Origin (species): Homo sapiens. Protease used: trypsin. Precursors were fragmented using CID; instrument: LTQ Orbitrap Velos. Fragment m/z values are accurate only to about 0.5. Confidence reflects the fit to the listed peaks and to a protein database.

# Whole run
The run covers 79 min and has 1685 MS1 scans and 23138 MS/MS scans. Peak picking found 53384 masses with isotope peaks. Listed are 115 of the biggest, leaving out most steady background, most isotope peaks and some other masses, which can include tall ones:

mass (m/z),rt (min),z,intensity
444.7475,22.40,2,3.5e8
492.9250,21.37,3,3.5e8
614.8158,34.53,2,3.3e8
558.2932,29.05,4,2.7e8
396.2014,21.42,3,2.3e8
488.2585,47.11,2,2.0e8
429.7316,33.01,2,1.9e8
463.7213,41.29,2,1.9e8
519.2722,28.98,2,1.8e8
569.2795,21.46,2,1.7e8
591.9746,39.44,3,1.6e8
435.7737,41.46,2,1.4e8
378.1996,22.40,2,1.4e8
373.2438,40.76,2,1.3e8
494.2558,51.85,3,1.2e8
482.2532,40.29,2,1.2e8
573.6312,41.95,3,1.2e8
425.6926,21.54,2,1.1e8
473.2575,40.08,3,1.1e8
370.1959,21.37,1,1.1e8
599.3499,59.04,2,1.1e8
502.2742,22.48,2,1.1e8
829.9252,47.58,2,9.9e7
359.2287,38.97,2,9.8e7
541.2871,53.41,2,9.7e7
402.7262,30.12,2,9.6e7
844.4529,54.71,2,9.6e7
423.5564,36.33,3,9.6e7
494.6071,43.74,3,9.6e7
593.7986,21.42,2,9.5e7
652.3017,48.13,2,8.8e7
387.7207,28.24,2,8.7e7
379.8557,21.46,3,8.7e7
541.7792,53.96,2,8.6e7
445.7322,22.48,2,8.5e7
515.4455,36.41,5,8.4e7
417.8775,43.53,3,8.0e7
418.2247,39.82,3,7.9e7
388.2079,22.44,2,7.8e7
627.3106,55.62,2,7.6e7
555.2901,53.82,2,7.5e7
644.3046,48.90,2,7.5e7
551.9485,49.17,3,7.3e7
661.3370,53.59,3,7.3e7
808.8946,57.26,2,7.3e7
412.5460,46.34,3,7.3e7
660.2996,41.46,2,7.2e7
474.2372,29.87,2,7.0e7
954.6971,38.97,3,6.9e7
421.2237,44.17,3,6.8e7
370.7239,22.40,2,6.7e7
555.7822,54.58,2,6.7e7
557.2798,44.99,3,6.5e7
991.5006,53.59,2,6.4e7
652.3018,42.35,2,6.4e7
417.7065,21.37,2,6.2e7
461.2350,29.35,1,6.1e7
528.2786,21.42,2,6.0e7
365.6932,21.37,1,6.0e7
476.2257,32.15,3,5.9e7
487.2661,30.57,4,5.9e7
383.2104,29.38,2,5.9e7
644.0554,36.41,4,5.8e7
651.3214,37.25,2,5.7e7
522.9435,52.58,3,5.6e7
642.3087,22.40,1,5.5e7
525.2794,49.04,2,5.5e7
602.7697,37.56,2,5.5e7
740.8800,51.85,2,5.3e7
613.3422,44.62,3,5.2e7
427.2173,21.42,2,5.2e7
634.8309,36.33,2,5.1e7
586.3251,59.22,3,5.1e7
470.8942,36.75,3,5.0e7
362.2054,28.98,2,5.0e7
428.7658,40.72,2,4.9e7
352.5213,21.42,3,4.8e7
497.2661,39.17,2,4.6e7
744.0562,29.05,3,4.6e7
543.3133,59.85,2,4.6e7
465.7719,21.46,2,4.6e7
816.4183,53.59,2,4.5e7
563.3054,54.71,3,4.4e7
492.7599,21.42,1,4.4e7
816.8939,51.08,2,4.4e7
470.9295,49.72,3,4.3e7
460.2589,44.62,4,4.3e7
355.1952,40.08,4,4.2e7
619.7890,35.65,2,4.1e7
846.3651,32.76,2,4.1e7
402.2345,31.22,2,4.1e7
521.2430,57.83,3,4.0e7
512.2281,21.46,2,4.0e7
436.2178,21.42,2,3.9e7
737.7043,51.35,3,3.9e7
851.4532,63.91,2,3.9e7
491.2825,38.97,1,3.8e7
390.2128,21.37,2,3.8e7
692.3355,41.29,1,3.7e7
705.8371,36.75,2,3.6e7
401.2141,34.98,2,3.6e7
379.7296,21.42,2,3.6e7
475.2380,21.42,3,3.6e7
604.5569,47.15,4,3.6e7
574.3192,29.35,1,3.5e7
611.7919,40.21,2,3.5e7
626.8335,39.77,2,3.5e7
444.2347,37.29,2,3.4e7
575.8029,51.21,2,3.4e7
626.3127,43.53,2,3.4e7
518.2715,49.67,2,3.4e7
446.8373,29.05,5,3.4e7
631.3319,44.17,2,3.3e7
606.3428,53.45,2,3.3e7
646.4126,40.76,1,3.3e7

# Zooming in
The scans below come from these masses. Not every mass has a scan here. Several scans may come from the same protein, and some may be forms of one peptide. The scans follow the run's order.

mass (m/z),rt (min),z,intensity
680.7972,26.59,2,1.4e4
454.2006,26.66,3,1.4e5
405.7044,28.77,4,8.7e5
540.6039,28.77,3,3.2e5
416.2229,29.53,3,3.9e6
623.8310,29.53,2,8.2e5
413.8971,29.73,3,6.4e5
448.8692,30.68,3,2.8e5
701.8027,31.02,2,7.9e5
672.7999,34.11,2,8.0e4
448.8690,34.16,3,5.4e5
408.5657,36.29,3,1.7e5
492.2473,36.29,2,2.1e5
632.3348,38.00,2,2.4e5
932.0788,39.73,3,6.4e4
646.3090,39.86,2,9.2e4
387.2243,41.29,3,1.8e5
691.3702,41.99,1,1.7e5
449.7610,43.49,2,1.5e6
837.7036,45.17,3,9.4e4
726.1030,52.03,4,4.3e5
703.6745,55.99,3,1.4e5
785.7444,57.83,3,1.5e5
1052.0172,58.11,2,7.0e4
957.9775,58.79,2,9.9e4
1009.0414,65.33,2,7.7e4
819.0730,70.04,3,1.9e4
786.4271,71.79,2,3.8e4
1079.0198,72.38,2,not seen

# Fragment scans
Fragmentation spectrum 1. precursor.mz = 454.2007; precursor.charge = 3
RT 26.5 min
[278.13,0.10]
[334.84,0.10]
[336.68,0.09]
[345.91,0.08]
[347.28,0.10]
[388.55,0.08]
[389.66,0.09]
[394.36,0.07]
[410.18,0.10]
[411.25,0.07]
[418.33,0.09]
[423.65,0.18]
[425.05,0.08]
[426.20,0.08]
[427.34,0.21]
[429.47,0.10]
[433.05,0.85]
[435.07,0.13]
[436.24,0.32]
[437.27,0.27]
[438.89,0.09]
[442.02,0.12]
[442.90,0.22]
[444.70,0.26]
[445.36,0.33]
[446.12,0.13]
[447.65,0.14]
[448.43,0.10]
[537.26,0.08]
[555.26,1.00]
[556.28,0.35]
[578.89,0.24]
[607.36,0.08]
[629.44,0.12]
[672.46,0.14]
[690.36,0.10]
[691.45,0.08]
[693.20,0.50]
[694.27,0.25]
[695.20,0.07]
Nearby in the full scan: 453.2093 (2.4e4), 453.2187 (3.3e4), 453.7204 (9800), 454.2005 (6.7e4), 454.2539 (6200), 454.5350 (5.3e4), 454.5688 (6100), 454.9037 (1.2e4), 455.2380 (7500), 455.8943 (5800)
Annotation: y5 (555.26), y6(2+) (334.84), y10(2+) (578.89), y11(2+) (607.36), b6 (693.20), b6(2+) (347.28), y5-H2O (537.26), y5 13C (556.28), b6 13C (694.27)
Putative peptide: M(ox)GPDM(ox)ELPSHSK, probability 0.90
Protein: Hypermethylated in cancer 2 protein (HIC2, Q96JB3)

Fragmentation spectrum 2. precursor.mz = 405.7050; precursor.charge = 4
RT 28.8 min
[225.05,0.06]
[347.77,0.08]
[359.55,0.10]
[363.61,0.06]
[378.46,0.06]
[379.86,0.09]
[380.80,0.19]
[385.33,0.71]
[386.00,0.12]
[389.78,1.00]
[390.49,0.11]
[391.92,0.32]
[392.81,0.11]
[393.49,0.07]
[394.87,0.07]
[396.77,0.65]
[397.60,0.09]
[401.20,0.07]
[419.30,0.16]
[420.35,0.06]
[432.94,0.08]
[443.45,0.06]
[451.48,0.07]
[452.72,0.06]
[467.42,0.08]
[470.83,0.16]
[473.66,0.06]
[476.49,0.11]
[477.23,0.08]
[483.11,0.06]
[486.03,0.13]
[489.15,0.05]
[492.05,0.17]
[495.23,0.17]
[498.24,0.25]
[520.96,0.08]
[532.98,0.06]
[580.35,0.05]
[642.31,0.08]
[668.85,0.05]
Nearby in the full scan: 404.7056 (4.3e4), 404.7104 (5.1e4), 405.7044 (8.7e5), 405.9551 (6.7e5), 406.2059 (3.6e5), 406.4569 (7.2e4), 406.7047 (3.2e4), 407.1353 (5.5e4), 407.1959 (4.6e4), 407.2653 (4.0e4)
Annotation: y4 (419.30), y9(2+) (520.96), y13(3+) (495.23), b2 (225.05), b5 (580.35), b6(2+) (359.55), b7(2+) (432.94), b8(2+) (476.49), b9(2+) (532.98), b13(3+) (492.05)
Putative peptide: HSLLEHM(ox)SLHSGQK, probability 0.99
Protein: Zinc finger and BTB domain-containing protein 24 (ZBTB24, O43167)

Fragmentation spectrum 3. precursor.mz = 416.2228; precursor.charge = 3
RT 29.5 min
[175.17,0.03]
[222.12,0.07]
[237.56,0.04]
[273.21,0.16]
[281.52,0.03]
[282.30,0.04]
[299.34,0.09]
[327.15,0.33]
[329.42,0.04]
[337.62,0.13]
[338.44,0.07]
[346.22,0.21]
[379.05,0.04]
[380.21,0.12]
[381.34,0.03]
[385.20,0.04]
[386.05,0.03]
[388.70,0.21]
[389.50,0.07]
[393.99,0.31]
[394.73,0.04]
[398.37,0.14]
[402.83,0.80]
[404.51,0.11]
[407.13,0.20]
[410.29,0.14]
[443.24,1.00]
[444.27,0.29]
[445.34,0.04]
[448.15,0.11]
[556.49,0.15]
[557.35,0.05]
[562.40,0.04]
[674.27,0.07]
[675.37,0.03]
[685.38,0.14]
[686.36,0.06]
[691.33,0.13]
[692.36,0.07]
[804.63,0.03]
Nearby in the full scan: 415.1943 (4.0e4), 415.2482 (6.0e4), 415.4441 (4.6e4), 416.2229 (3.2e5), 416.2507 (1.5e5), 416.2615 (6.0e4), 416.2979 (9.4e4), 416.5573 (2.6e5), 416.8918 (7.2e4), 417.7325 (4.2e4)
Annotation: y3 (346.22), y4 (443.24), y4(2+) (222.12), y5 (556.49), y6 (685.38), y7(2+) (407.13), b6 (562.40), b7 (691.33), b8(2+) (402.83), y7-H2O(2+) (398.37), b7-NH3 (674.27), b8-H2O(2+) (393.99), b7-NH3(2+) or b7-H2O(2+) (337.62), precursor-H2O(3+) (410.29), y4 13C (444.27), y5 13C (557.35), b7-NH3 13C (675.37), y6 13C (686.36), b7 13C (692.36)
Putative peptide: GAHAPQELPQAK, probability 0.99
Protein: Hypermethylated in cancer 2 protein (HIC2, Q96JB3)

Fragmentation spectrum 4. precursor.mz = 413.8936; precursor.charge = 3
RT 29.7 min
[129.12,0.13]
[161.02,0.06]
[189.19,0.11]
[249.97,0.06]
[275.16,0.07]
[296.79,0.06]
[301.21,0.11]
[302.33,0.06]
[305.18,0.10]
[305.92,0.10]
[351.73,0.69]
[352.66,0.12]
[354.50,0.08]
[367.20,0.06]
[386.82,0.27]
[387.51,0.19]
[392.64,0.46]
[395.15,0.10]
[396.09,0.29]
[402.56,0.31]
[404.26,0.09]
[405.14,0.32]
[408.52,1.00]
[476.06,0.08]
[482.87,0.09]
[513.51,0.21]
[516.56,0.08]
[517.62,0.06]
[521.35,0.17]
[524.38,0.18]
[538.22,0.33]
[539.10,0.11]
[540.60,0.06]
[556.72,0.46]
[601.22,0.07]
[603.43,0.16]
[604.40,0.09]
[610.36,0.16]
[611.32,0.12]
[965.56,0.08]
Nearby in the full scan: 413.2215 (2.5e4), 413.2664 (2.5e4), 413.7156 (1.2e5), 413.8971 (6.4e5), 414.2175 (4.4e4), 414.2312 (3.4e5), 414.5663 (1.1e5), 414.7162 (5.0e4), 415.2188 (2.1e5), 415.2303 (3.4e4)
Annotation: y2 (275.16), y4 (516.56), y5 (603.43), y6(2+) (351.73), y8(2+) (482.87), y9(2+) (556.72), b4 (538.22), b8 (965.56), y1-H2O (129.12), b3-H2O (405.14), b4-NH3 (521.35), a3 (395.15), b4 13C (539.10)
Putative peptide: KFM(ox)DVSQLKK, probability 0.99
Protein: Zinc finger and BTB domain-containing protein 24 (ZBTB24, O43167)

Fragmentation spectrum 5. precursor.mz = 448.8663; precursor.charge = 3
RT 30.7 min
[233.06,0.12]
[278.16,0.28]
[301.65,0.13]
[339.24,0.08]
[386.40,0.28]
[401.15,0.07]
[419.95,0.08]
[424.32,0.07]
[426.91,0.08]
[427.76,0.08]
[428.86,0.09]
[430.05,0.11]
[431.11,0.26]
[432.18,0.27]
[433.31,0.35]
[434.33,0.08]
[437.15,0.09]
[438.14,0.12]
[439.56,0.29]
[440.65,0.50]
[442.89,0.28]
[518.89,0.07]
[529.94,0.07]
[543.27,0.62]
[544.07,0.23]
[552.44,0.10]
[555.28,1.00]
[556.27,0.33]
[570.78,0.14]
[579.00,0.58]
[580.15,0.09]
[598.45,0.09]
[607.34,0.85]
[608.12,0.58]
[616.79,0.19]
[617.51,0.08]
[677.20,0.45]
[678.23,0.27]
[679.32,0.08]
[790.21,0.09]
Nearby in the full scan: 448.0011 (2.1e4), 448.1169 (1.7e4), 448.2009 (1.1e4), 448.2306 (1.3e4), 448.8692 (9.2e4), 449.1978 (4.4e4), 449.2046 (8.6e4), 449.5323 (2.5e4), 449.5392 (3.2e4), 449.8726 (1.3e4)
Against scan 1, this peptide measures about 16.00 Da lighter. Recurring here: scan 1's y5, y10(2+) and y11(2+). Moved by the same mass, divided by the ion's charge: that scan's b6 to 677.20, b6(2+) to 339.24.
Annotation: y5 (555.28), y5(2+) (278.16), y10(2+) (579.00), y11(2+) (607.34), b4 (401.15), b6 (677.20), b6(2+) (339.24), b7 (790.21), y11-H2O(2+) (598.45), precursor-H2O(3+) (442.89)
Putative peptide: MGPDM(ox)ELPSHSK, probability 0.95
Protein: Hypermethylated in cancer 2 protein (HIC2, Q96JB3)

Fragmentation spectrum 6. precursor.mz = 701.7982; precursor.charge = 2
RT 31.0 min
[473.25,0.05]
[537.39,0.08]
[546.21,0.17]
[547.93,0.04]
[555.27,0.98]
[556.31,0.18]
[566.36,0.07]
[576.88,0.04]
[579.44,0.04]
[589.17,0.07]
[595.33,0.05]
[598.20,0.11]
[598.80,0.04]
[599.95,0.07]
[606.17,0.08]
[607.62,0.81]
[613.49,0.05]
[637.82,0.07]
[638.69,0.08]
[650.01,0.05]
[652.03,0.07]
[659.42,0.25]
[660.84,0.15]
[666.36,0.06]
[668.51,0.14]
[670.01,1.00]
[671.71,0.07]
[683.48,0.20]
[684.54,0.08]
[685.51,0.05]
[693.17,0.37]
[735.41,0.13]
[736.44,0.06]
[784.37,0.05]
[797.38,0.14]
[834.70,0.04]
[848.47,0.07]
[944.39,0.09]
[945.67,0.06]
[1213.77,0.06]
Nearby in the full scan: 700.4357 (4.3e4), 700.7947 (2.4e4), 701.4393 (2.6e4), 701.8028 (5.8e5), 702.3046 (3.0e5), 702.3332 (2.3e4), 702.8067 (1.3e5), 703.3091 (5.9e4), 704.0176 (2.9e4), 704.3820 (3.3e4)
Against scan 1, the neutral mass is about 42.00 Da heavier. Shared peaks include scan 1's y5 and y11(2+). Moved by the same mass: scan 1's b6 to 735.41.
Annotation: y5 (555.27), y6 (668.51), y7 (797.38), y8 (944.39), y11(2+) (607.62), b5 (606.17), b6 (735.41), y11-H2O(2+) (598.20), b5-NH3 (589.17), precursor-H2O(2+) (693.17), y5 13C (556.31), b6 13C (736.44)
Putative peptide: (ac)-M(ox)GPDM(ox)ELPSHSK, probability 0.99
Protein: Hypermethylated in cancer 2 protein (HIC2, Q96JB3)

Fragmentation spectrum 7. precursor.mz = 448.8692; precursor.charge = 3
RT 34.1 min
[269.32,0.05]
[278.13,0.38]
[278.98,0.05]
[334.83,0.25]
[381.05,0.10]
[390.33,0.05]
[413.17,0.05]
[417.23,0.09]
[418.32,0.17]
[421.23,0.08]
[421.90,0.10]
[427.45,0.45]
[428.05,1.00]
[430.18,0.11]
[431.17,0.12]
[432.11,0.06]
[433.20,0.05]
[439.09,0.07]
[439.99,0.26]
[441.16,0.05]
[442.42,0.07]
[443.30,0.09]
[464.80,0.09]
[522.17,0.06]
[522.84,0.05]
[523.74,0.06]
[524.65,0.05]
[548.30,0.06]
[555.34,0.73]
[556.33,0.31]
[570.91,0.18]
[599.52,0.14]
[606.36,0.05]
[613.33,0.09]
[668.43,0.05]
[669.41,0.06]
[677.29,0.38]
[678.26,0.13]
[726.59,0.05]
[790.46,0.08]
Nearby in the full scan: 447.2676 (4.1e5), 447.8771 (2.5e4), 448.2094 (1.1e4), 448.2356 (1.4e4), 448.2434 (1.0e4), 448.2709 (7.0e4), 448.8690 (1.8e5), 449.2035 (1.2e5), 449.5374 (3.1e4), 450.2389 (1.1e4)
Same precursor as scan 5, but 3 min later. A modification may sit on another residue here, which would move the fragments between the two sites. Shared peaks include that scan's b6, b7, y5 and y5(2+).
Annotation: y5 (555.34), y5(2+) (278.13), y6 (668.43), y6(2+) (334.83), y8(2+) (464.80), y10(2+) (570.91), y10(3+) (381.05), y11(2+) (599.52), b4 (417.23), b5 (548.30), b6 (677.29), b7 (790.46), precursor-H2O(3+) (443.30), b6 13C (678.26)
Putative peptide: M(ox)GPDMELPSHSK, probability 0.99
Protein: Hypermethylated in cancer 2 protein (HIC2, Q96JB3)

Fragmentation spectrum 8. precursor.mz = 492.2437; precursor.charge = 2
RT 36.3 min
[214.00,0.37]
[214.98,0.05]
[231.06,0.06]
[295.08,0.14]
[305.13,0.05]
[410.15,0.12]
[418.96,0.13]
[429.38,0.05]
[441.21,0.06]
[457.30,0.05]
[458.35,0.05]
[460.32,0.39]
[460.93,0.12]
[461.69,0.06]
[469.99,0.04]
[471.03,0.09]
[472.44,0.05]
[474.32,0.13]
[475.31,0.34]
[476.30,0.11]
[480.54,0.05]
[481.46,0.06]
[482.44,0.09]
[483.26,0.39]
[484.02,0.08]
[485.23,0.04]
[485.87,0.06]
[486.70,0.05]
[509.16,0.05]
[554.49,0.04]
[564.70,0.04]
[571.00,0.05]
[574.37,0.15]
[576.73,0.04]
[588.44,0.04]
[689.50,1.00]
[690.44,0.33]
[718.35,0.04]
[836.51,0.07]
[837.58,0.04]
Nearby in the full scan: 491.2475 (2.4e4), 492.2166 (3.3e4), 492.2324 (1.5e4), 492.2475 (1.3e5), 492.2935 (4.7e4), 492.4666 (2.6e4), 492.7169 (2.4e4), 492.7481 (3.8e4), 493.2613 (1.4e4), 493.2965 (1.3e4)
Annotation: y4 (475.31), y5 (574.37), y6 (689.50), y7 (836.51), y7(2+) (418.96), b2 (295.08), b3 (410.15), b4 (509.16), y4-H2O (457.30), precursor-H2O(2+) (483.26), y4 13C (476.30), y6 13C (690.44), y7 13C (837.58)
Putative peptide: FM(ox)DVSQLK, probability 0.99
Protein: Zinc finger and BTB domain-containing protein 24 (ZBTB24, O43167)

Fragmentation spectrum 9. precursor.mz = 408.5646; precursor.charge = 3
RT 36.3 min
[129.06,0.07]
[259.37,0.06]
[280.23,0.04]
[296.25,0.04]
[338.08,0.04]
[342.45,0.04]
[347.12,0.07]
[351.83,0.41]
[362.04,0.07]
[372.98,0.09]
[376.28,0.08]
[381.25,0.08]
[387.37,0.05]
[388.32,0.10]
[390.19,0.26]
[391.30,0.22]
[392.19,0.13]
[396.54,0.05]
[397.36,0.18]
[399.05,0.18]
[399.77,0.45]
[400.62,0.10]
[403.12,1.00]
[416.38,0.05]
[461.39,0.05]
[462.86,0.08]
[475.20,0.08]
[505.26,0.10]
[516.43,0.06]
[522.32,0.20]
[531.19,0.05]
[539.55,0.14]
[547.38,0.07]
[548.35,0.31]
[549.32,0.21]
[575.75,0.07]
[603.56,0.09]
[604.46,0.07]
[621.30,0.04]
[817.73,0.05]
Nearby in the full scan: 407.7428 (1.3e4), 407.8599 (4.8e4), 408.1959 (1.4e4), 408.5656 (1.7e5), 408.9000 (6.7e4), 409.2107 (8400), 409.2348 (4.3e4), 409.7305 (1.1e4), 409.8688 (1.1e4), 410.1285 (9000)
Compared with scan 4, the neutral mass is about 15.99 Da lighter. Shared peaks include scan 4's y4, y5 and y6(2+). Moved by the same mass, divided by the ion's charge: scan 4's b4 to 522.32, y9(2+) to 548.35.
Annotation: y3 (388.32), y4 (516.43), y5 (603.56), y6(2+) (351.83), y7 (817.73), y9(2+) (548.35), b4 (522.32), b5 (621.30), b3-NH3 (390.19), b4-NH3 (505.26), y8(2+) or b8(2+) (475.20), b9(2+) or y9-H2O(2+) (539.55)
Putative peptide: KFMDVSQLKK, probability 0.99
Protein: Zinc finger and BTB domain-containing protein 24 (ZBTB24, O43167)

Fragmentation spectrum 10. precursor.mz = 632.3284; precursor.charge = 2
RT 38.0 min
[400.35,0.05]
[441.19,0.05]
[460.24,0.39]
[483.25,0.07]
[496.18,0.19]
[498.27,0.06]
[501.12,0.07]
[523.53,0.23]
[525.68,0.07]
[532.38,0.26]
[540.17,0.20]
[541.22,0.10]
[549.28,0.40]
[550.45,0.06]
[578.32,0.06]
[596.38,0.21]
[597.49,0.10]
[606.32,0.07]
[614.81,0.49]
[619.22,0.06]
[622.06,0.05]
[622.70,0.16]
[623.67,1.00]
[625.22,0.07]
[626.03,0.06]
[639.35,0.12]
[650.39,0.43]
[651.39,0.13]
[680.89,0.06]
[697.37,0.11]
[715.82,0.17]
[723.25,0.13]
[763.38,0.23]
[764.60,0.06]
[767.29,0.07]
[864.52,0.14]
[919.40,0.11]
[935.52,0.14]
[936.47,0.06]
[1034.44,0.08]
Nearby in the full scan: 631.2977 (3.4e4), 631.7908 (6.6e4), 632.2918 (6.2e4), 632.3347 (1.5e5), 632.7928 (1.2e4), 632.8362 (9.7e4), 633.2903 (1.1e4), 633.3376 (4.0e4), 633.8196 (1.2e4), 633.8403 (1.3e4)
Annotation: y5 (549.28), y6 (650.39), y7 (763.38), y8 (864.52), y9 (935.52), b4 (400.35), y10-H2O(2+) (523.53), b5-H2O (483.25), b6-H2O (596.38), b7-H2O (697.37), y10(2+) or y5-NH3 (532.38), precursor-H2O(2+) (623.67), y5 13C (550.45), b6-H2O 13C (597.49), y6 13C (651.39), y9 13C (936.47)
Putative peptide: SIQATLTPSAM(ox)K, probability 0.99
Protein: Mitogen-activated protein kinase 6 (MAPK6, Q16659)

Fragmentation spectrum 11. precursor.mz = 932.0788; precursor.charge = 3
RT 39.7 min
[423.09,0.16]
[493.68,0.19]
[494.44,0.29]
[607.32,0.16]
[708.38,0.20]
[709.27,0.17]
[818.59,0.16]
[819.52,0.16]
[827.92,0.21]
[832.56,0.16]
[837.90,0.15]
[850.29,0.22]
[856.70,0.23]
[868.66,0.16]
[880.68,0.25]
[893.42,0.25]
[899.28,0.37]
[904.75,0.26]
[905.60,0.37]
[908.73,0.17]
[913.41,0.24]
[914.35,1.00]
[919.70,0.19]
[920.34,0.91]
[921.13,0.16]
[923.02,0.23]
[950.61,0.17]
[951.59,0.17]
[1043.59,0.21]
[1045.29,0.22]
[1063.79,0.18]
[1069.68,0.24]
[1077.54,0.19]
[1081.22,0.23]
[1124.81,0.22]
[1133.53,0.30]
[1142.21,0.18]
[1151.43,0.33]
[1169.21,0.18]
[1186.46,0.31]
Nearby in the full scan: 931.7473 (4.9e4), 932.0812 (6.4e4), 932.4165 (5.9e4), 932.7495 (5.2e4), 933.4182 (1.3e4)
Annotation: y3 (423.09), y4 (494.44), y5 (607.32), y6 (708.38), y8 (950.61), y9 (1063.79), y20(3+) (827.92), b17(2+) (1043.59), b20(2+) (1186.46), b15-H2O(2+) (913.41)
Putative peptide: QPSKEEEEEEEEEQLNQTLAEM(ox)K at M+1, probability 0.60 or QPSKEEEEEEEEEQ(deam)LNQTLAEM(ox)K, probability 0.05 or Q(deam)PSKEEEEEEEEEQLNQTLAEM(ox)K, probability 0.05
Protein: pre-rRNA 2'-O-ribose RNA methyltransferase FTSJ3 (FTSJ3, Q8IY81), if the peptide is right

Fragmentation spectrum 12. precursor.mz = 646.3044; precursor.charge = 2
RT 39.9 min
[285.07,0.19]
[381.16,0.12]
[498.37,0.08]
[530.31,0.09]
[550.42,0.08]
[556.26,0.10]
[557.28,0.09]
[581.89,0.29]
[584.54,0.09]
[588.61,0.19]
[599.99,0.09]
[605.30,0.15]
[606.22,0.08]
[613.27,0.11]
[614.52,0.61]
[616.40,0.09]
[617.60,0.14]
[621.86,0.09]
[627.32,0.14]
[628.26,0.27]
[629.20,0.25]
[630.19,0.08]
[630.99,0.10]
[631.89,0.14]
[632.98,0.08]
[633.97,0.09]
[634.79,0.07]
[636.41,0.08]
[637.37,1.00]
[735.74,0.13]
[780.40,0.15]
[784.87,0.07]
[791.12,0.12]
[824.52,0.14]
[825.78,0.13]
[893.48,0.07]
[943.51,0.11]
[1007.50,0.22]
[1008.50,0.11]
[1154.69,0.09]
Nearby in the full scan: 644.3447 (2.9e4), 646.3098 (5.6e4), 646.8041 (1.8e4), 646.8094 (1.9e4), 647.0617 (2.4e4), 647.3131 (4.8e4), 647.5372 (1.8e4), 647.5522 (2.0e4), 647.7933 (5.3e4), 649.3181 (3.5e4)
Annotation: y4 (550.42), y6 (780.40), y7 (893.48), y8 (1007.50), y9 (1154.69), b2 (285.07), b5 (613.27), b3-H2O (381.16), precursor-H2O(2+) (637.37), y8 13C (1008.50)
Putative peptide: HFNITEDM(ox)LR, probability 0.99
Protein: RNA-binding protein 39 (RBM39, Q14498) (or a close relative)

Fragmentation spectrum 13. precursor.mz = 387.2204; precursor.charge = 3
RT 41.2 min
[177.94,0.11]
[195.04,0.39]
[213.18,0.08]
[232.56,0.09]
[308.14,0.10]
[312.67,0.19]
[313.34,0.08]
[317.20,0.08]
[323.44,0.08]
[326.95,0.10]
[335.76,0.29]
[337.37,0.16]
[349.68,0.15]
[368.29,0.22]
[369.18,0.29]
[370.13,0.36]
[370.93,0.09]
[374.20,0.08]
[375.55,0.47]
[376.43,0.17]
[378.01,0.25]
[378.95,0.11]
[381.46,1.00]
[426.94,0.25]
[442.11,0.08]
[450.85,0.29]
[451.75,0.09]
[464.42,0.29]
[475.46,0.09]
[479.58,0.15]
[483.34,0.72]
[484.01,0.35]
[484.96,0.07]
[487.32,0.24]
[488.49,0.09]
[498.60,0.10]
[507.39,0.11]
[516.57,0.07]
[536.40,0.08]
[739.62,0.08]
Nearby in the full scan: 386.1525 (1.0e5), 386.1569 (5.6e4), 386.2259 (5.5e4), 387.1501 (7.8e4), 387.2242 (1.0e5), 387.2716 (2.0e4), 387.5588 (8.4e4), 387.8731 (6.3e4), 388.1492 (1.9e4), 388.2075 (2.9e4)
Annotation: y3 (374.20), y4 (487.32), y5(2+) (312.67), y6 (739.62), y6(2+) (370.13), y7(2+) (426.94), y8(2+) (483.34), b2 (195.04), b3 (308.14), b5 (536.40), b6(2+) (337.37), b8(2+) (450.85), b9(2+) (507.39), precursor-H2O(3+) (381.46), y4 13C (488.49)
Putative peptide: GHILDHLNLK, probability 0.99
Protein: Zinc finger and BTB domain-containing protein 39 (ZBTB39, O15060)

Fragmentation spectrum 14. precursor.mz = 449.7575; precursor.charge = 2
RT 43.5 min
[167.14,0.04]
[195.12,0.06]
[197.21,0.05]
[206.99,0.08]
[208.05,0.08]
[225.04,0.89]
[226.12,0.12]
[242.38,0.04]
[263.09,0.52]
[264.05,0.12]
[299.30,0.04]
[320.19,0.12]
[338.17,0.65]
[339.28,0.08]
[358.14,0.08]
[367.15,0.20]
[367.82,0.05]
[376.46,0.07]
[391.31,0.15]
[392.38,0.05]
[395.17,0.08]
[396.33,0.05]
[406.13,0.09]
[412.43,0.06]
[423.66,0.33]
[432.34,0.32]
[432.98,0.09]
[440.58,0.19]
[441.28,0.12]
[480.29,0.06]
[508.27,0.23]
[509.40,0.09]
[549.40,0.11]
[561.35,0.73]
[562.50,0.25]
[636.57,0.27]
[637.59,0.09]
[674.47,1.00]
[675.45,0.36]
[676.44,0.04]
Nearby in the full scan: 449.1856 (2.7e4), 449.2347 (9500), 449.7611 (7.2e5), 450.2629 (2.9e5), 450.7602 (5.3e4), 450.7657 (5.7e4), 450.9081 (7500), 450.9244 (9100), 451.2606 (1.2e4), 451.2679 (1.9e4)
Annotation: y2 (263.09), y3 (391.31), y5 (561.35), y6 (674.47), y7(2+) (406.13), b2 (225.04), b3 (338.17), b4 (395.17), b5 (508.27), b2-H2O (206.99), b2-NH3 (208.05), b3-H2O (320.19), a2 (197.21), a5 (480.29), a4 or b7(2+) (367.15), precursor-H2O(2+) (440.58), y3 13C (392.38), b5 13C (509.40), y5 13C (562.50), y6 13C (675.45)
Putative peptide: SHLGLKPF, probability 0.99
Protein: Hypermethylated in cancer 2 protein (HIC2, Q96JB3) (or a close relative)

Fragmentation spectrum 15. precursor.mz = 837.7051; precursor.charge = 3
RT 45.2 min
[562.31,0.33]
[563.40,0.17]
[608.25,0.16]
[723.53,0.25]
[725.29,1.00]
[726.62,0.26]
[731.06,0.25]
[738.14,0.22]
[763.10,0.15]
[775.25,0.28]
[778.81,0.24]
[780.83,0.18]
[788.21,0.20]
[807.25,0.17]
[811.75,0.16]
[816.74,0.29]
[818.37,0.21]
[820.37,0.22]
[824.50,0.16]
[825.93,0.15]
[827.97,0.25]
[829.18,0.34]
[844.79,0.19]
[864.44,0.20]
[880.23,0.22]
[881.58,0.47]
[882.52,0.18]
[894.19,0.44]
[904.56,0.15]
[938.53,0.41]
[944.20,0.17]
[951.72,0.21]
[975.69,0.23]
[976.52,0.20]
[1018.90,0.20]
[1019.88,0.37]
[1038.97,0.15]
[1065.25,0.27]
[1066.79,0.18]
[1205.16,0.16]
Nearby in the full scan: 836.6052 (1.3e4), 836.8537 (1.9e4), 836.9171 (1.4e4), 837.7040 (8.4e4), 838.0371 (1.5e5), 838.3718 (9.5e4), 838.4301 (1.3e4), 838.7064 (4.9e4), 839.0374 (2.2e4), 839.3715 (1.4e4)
Annotation: y6 (562.31), y7 (725.29), y8 (824.50), y9 (881.58), y10 (938.53), y15(2+) (780.83), y19(2+) (1018.90), b8 (951.72), b12(2+) (723.53), b15(2+) (844.79), b16(2+) (894.19), b17(2+) (975.69), y9-NH3 (864.44), y9 13C (882.52)
Putative peptide: LDM(ox)VPHLETDMM(ox)QGGVYGSGGER, probability 0.45 or LDM(ox)VPHLETDM(ox)MQGGVYGSGGER, probability 0.40
Protein: A-kinase anchor protein 8-like (AKAP8L, Q9ULX6)

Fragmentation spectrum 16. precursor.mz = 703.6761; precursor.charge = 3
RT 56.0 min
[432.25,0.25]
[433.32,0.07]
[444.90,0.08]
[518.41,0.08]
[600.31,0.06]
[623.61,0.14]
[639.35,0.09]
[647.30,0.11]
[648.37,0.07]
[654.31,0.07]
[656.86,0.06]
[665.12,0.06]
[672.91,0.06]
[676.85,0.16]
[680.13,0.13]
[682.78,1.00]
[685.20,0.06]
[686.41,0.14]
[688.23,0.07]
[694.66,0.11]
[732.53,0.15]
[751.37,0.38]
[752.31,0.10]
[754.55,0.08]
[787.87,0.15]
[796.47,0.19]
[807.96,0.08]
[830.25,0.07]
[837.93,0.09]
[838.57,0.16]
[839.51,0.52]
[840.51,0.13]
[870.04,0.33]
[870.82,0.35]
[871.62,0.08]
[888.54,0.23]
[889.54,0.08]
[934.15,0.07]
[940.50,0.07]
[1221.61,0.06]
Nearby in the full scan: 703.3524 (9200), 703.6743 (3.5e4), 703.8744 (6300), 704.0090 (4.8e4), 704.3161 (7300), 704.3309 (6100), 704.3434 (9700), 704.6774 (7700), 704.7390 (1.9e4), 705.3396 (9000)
Annotation: y4 (432.25), y7 (751.37), y8 (888.54), y8(2+) (444.90), y12(2+) (688.23), y14(2+) (796.47), y15(2+) (870.04), y16(2+) (934.15), b4 (518.41), b5 (647.30), b10 (1221.61), b14(2+) (839.51), y14-NH3(2+) or y14-H2O(2+) (787.87), y4 13C (433.32), y7 13C (752.31), y8 13C (889.54)
Putative peptide: (ac)-AEKFESLM(ox)NIHGFDLGSR, probability 0.99
Protein: Mitogen-activated protein kinase 6 (MAPK6, Q16659)

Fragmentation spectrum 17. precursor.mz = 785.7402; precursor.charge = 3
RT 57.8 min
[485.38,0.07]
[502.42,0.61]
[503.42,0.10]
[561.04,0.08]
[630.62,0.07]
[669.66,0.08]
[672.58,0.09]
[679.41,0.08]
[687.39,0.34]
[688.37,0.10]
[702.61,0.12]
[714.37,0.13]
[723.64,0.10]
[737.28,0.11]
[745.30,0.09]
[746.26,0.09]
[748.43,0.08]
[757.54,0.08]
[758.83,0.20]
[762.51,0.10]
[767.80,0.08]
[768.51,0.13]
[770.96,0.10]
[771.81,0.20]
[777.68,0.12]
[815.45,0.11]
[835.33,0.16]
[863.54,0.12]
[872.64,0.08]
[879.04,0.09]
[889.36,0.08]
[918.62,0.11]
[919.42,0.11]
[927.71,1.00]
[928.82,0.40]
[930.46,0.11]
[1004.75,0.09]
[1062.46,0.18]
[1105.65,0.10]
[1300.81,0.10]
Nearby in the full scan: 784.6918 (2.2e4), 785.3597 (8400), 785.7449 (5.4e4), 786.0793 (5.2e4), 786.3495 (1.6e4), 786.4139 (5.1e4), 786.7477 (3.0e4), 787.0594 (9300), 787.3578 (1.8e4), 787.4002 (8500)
Annotation: y5 (502.42), y6 (630.62), y7 (687.39), b15(2+) (835.33), b16(2+) (863.54), b17(2+) (927.71), b19(2+) (1004.75), y5-NH3 (485.38), b17-H2O(2+) (918.62), y14(2+) or b13(2+) (714.37), y15(2+) or b14(2+) (770.96), y8 or b7 (815.45), y5 13C (503.42), y7 13C (688.37)
Putative peptide: KLPAEEFLGEELALQGQPGNSK, probability 0.90
Protein: Zinc finger and BTB domain-containing protein 39 (ZBTB39, O15060)

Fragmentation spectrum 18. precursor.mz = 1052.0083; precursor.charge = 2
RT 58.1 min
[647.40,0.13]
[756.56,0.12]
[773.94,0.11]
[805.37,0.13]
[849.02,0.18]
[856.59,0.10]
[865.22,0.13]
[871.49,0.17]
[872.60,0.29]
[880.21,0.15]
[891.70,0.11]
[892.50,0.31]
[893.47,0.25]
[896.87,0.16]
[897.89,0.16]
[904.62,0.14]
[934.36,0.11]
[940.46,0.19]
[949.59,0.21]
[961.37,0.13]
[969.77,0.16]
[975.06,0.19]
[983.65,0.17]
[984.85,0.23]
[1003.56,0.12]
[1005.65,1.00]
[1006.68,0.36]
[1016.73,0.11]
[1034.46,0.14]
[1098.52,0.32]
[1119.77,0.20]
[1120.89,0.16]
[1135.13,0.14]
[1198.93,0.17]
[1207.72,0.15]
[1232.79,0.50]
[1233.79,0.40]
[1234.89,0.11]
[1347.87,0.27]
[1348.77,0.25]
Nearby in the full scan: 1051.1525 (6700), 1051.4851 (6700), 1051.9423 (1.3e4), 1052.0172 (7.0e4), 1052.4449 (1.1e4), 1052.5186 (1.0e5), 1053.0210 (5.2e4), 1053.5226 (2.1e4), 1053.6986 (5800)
Annotation: y7 (756.56), y8 (871.49), y10 (1098.52), b8 (892.50), b9 (1005.65), b10 (1119.77), b11 (1232.79), b12 (1347.87), b6-H2O (647.40), b9 13C (1006.68), b10 13C (1120.89), b11 13C (1233.79), b12 13C (1348.77)
Putative peptide: SLVLHDNLINLDTDM(ox)VSST, probability 0.85
Protein: Hypermethylated in cancer 2 protein (HIC2, Q96JB3)

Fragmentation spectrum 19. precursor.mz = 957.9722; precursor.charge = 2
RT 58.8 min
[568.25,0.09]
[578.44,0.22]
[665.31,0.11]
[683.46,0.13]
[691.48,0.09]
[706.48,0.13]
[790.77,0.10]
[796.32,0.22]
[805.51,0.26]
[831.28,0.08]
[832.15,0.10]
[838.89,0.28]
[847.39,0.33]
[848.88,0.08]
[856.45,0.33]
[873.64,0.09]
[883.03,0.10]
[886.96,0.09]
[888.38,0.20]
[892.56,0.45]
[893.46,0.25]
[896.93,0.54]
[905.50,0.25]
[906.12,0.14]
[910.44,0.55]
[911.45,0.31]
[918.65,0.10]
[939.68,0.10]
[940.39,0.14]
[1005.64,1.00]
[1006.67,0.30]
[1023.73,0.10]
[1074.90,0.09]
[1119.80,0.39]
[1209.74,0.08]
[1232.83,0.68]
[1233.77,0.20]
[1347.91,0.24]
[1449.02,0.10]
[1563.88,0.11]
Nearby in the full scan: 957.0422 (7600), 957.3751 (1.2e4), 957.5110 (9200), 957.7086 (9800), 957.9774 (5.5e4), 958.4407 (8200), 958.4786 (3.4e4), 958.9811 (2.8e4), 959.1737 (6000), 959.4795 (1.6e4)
Relative to scan 18, this peptide measures about 188.07 Da lighter. Shared peaks include scan 18's b8, b9, b10, b11 and b12. Shifted by that mass: scan 18's y7 to 568.25 (y5 here), y8 to 683.46 (y6 here), y10 to 910.44 (y8 here).
Annotation: y5 (568.25), y6 (683.46), y7 (796.32), y8 (910.44), y9 (1023.73), b8 (892.56), b9 (1005.64), b10 (1119.80), b11 (1232.83), b12 (1347.91), b13 (1449.02), b14 (1563.88), b6 or y6-H2O (665.31), b16(2+) or y16-H2O(2+) (905.50), b8 13C (893.46), y8 13C (911.45), b9 13C (1006.67), b11 13C (1233.77)
Putative peptide: SLVLHDNLINLDTDM(ox)VS, probability 0.99
Protein: Hypermethylated in cancer 2 protein (HIC2, Q96JB3)

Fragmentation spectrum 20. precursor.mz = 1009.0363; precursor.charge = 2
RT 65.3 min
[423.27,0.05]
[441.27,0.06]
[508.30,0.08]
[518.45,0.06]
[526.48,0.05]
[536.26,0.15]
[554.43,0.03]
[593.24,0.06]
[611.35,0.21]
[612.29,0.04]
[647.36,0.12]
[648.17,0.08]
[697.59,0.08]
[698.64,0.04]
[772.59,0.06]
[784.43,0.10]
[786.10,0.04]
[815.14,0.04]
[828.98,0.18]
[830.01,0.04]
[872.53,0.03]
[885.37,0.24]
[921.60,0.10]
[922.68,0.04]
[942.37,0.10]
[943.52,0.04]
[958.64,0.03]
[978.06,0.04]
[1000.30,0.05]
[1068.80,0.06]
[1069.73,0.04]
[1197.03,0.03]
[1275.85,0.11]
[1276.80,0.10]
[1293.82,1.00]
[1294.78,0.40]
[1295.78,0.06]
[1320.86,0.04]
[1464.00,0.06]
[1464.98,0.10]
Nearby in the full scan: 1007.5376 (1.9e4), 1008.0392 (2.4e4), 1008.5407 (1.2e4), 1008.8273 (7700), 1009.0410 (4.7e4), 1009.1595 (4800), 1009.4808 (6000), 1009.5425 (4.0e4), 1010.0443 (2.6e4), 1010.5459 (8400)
Annotation: y7 (697.59), y8 (784.43), y9 (921.60), y12 (1293.82), y12(2+) (647.36), y14 (1464.00), b4 (441.27), b5 (554.43), b6 (611.35), b12 (1320.86), y12-H2O (1275.85), b4-H2O (423.27), b5-H2O (536.26), b6-H2O (593.24), a5 (526.48), precursor-H2O(2+) (1000.30), b6 13C (612.29), y7 13C (698.64), y9 13C (922.68), y12-H2O 13C (1276.80), y12 13C (1294.78)
Putative peptide: (pyro)-QLESIGIPQFHSPVGSPLK, probability 0.99
Protein: Mitogen-activated protein kinase 6 (MAPK6, Q16659)

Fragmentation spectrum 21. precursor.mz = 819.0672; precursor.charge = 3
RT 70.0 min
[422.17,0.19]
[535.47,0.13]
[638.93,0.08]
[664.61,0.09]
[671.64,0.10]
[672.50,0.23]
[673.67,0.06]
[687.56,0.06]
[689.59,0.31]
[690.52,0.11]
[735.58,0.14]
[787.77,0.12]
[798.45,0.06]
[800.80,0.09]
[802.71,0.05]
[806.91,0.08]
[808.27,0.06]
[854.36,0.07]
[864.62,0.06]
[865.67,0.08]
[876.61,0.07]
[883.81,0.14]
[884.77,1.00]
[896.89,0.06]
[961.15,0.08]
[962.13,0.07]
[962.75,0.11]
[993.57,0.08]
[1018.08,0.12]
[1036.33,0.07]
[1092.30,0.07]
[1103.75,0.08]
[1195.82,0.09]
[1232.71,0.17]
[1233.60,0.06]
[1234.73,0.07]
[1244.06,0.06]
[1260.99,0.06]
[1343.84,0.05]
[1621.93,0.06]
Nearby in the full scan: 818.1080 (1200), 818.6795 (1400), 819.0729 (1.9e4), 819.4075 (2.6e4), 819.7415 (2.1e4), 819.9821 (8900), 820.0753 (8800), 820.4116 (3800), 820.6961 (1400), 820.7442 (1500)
Annotation: y3 (422.17), y4 (535.47), y5 (664.61), y6 (735.58), y7 (864.62), y8 (993.57), y10 (1195.82), y15(2+) (883.81), b7 (689.59), b12 (1260.99), b17(2+) (896.89), b18(2+) (961.15), b15-H2O(2+) (787.77), b7-H2O or y11(2+) (671.64), b7 13C (690.52)
Putative peptide: AVTNFGVPVEVFDSEEAEIFQK, probability 0.99
Protein: Bromodomain-containing protein 7 (BRD7, Q9NPI1)

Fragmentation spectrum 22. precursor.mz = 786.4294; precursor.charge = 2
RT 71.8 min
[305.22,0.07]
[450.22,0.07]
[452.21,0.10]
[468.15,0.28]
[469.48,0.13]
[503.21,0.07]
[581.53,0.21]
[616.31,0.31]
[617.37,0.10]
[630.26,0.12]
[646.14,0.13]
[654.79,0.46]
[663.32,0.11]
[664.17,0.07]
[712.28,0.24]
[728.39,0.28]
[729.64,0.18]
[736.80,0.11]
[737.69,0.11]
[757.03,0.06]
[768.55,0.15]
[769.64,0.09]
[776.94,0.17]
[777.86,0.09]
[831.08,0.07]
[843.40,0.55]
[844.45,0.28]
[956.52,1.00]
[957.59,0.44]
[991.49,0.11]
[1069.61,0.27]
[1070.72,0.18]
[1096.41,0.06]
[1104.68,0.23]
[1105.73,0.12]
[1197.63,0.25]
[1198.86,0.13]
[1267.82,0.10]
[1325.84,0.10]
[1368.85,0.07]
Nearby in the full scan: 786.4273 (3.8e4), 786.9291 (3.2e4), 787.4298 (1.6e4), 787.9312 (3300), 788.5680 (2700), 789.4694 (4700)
Annotation: y3 (305.22), y4 (468.15), y6 (728.39), y7 (843.40), y8 (956.52), y9 (1069.61), y10 (1197.63), y11 (1325.84), y11(2+) (663.32), y12(2+) (736.80), b4 (503.21), b5 (616.31), b8 (991.49), b9 (1104.68), b11 (1368.85), y4-H2O (450.22), b5 13C (617.37), y8 13C (957.59), y9 13C (1070.72), b9 13C (1105.73)
Putative peptide: VFQQILDFIYTGK, probability 0.99
Protein: Hypermethylated in cancer 2 protein (HIC2, Q96JB3)

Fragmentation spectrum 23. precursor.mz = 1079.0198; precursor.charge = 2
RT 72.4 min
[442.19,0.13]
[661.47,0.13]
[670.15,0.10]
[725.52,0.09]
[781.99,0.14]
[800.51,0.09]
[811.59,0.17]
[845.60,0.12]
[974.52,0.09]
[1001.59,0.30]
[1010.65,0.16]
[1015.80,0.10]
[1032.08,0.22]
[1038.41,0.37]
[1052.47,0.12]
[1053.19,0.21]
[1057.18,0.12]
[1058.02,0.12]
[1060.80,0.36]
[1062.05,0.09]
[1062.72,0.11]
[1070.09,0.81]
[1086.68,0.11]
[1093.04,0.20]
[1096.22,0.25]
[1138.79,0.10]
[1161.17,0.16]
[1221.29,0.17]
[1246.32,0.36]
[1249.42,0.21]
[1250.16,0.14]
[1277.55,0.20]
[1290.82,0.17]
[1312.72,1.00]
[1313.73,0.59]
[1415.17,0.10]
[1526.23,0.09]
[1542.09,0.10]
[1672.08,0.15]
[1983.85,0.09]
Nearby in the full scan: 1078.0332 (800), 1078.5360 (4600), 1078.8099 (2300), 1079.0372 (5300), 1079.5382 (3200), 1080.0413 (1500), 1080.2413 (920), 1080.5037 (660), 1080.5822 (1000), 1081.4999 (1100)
Annotation: y5 (661.47), y7 (845.60), y8 (974.52), y14 (1672.08), b11 (1312.72), y9-NH3 (1086.68), b6-H2O (725.52), precursor-H2O(2+) (1070.09)
Putative peptide: QEEVEQTPLQ(deam)EALNQLMR, probability 0.50 or QEEVEQ(deam)TPLQEALNQLMR, probability 0.05 or QEEVEQTPLQEALNQLMR at M+1, probability 0.05
Protein: Bromodomain-containing protein 7 (BRD7, Q9NPI1), if the peptide is right

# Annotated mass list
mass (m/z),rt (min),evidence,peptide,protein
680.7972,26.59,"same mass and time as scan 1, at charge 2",M(ox)GPDM(ox)ELPSHSK,HIC2
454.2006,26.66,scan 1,M(ox)GPDM(ox)ELPSHSK,HIC2
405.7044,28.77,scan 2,HSLLEHM(ox)SLHSGQK,ZBTB24
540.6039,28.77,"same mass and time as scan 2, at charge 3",HSLLEHM(ox)SLHSGQK,ZBTB24
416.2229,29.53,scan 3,GAHAPQELPQAK,HIC2
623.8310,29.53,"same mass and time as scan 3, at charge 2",GAHAPQELPQAK,HIC2
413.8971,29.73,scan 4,KFM(ox)DVSQLKK,ZBTB24
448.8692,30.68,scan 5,MGPDM(ox)ELPSHSK,HIC2
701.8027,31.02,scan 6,(ac)-M(ox)GPDM(ox)ELPSHSK,HIC2
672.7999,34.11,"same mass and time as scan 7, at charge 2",M(ox)GPDMELPSHSK,HIC2
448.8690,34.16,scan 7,M(ox)GPDMELPSHSK,HIC2
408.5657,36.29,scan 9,KFMDVSQLKK,ZBTB24
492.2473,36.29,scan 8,FM(ox)DVSQLK,ZBTB24
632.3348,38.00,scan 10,SIQATLTPSAM(ox)K,MAPK6
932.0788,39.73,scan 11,QPSKEEEEEEEEEQLNQTLAEM(ox)K at M+1 (uncertain),"FTSJ3, if the peptide is right"
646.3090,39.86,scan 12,HFNITEDM(ox)LR,RBM39 (or a close relative)
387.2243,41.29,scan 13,GHILDHLNLK,ZBTB39
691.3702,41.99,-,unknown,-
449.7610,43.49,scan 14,SHLGLKPF,HIC2 (or a close relative)
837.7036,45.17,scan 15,LDM(ox)VPHLETDMM(ox)QGGVYGSGGER (site uncertain),AKAP8L
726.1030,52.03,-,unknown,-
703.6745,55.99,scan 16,(ac)-AEKFESLM(ox)NIHGFDLGSR,MAPK6
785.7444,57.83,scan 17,KLPAEEFLGEELALQGQPGNSK,ZBTB39
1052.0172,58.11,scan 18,SLVLHDNLINLDTDM(ox)VSST,HIC2
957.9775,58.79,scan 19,SLVLHDNLINLDTDM(ox)VS,HIC2
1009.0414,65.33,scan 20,(pyro)-QLESIGIPQFHSPVGSPLK,MAPK6
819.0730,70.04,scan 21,AVTNFGVPVEVFDSEEAEIFQK,BRD7
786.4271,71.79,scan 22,VFQQILDFIYTGK,HIC2
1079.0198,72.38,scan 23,QEEVEQTPLQ(deam)EALNQLMR (only a guess),"BRD7, if the peptide is right"

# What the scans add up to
- Scans 1, 3, 5, 6, 7, 14, 18, 19 and 22: 6 peptides of Hypermethylated in cancer 2 protein (HIC2, Q96JB3). These scans cover residues 19-30, 73-104, 184-195 and 554-561 of its 615 residues. 1 of the peptides could also come from a close relative.
- Scans 2, 4, 8 and 9: 3 peptides of Zinc finger and BTB domain-containing protein 24 (ZBTB24, O43167). These scans cover residues 363-376 and 414-423 of its 697 residues.
- Scans 10, 16 and 20: 3 peptides of Mitogen-activated protein kinase 6 (MAPK6, Q16659). These scans cover residues 2-19 and 673-703 of its 721 residues.
- Scans 13 and 17: 2 peptides of Zinc finger and BTB domain-containing protein 39 (ZBTB39, O15060). These scans cover residues 469-478 and 583-604 of its 712 residues.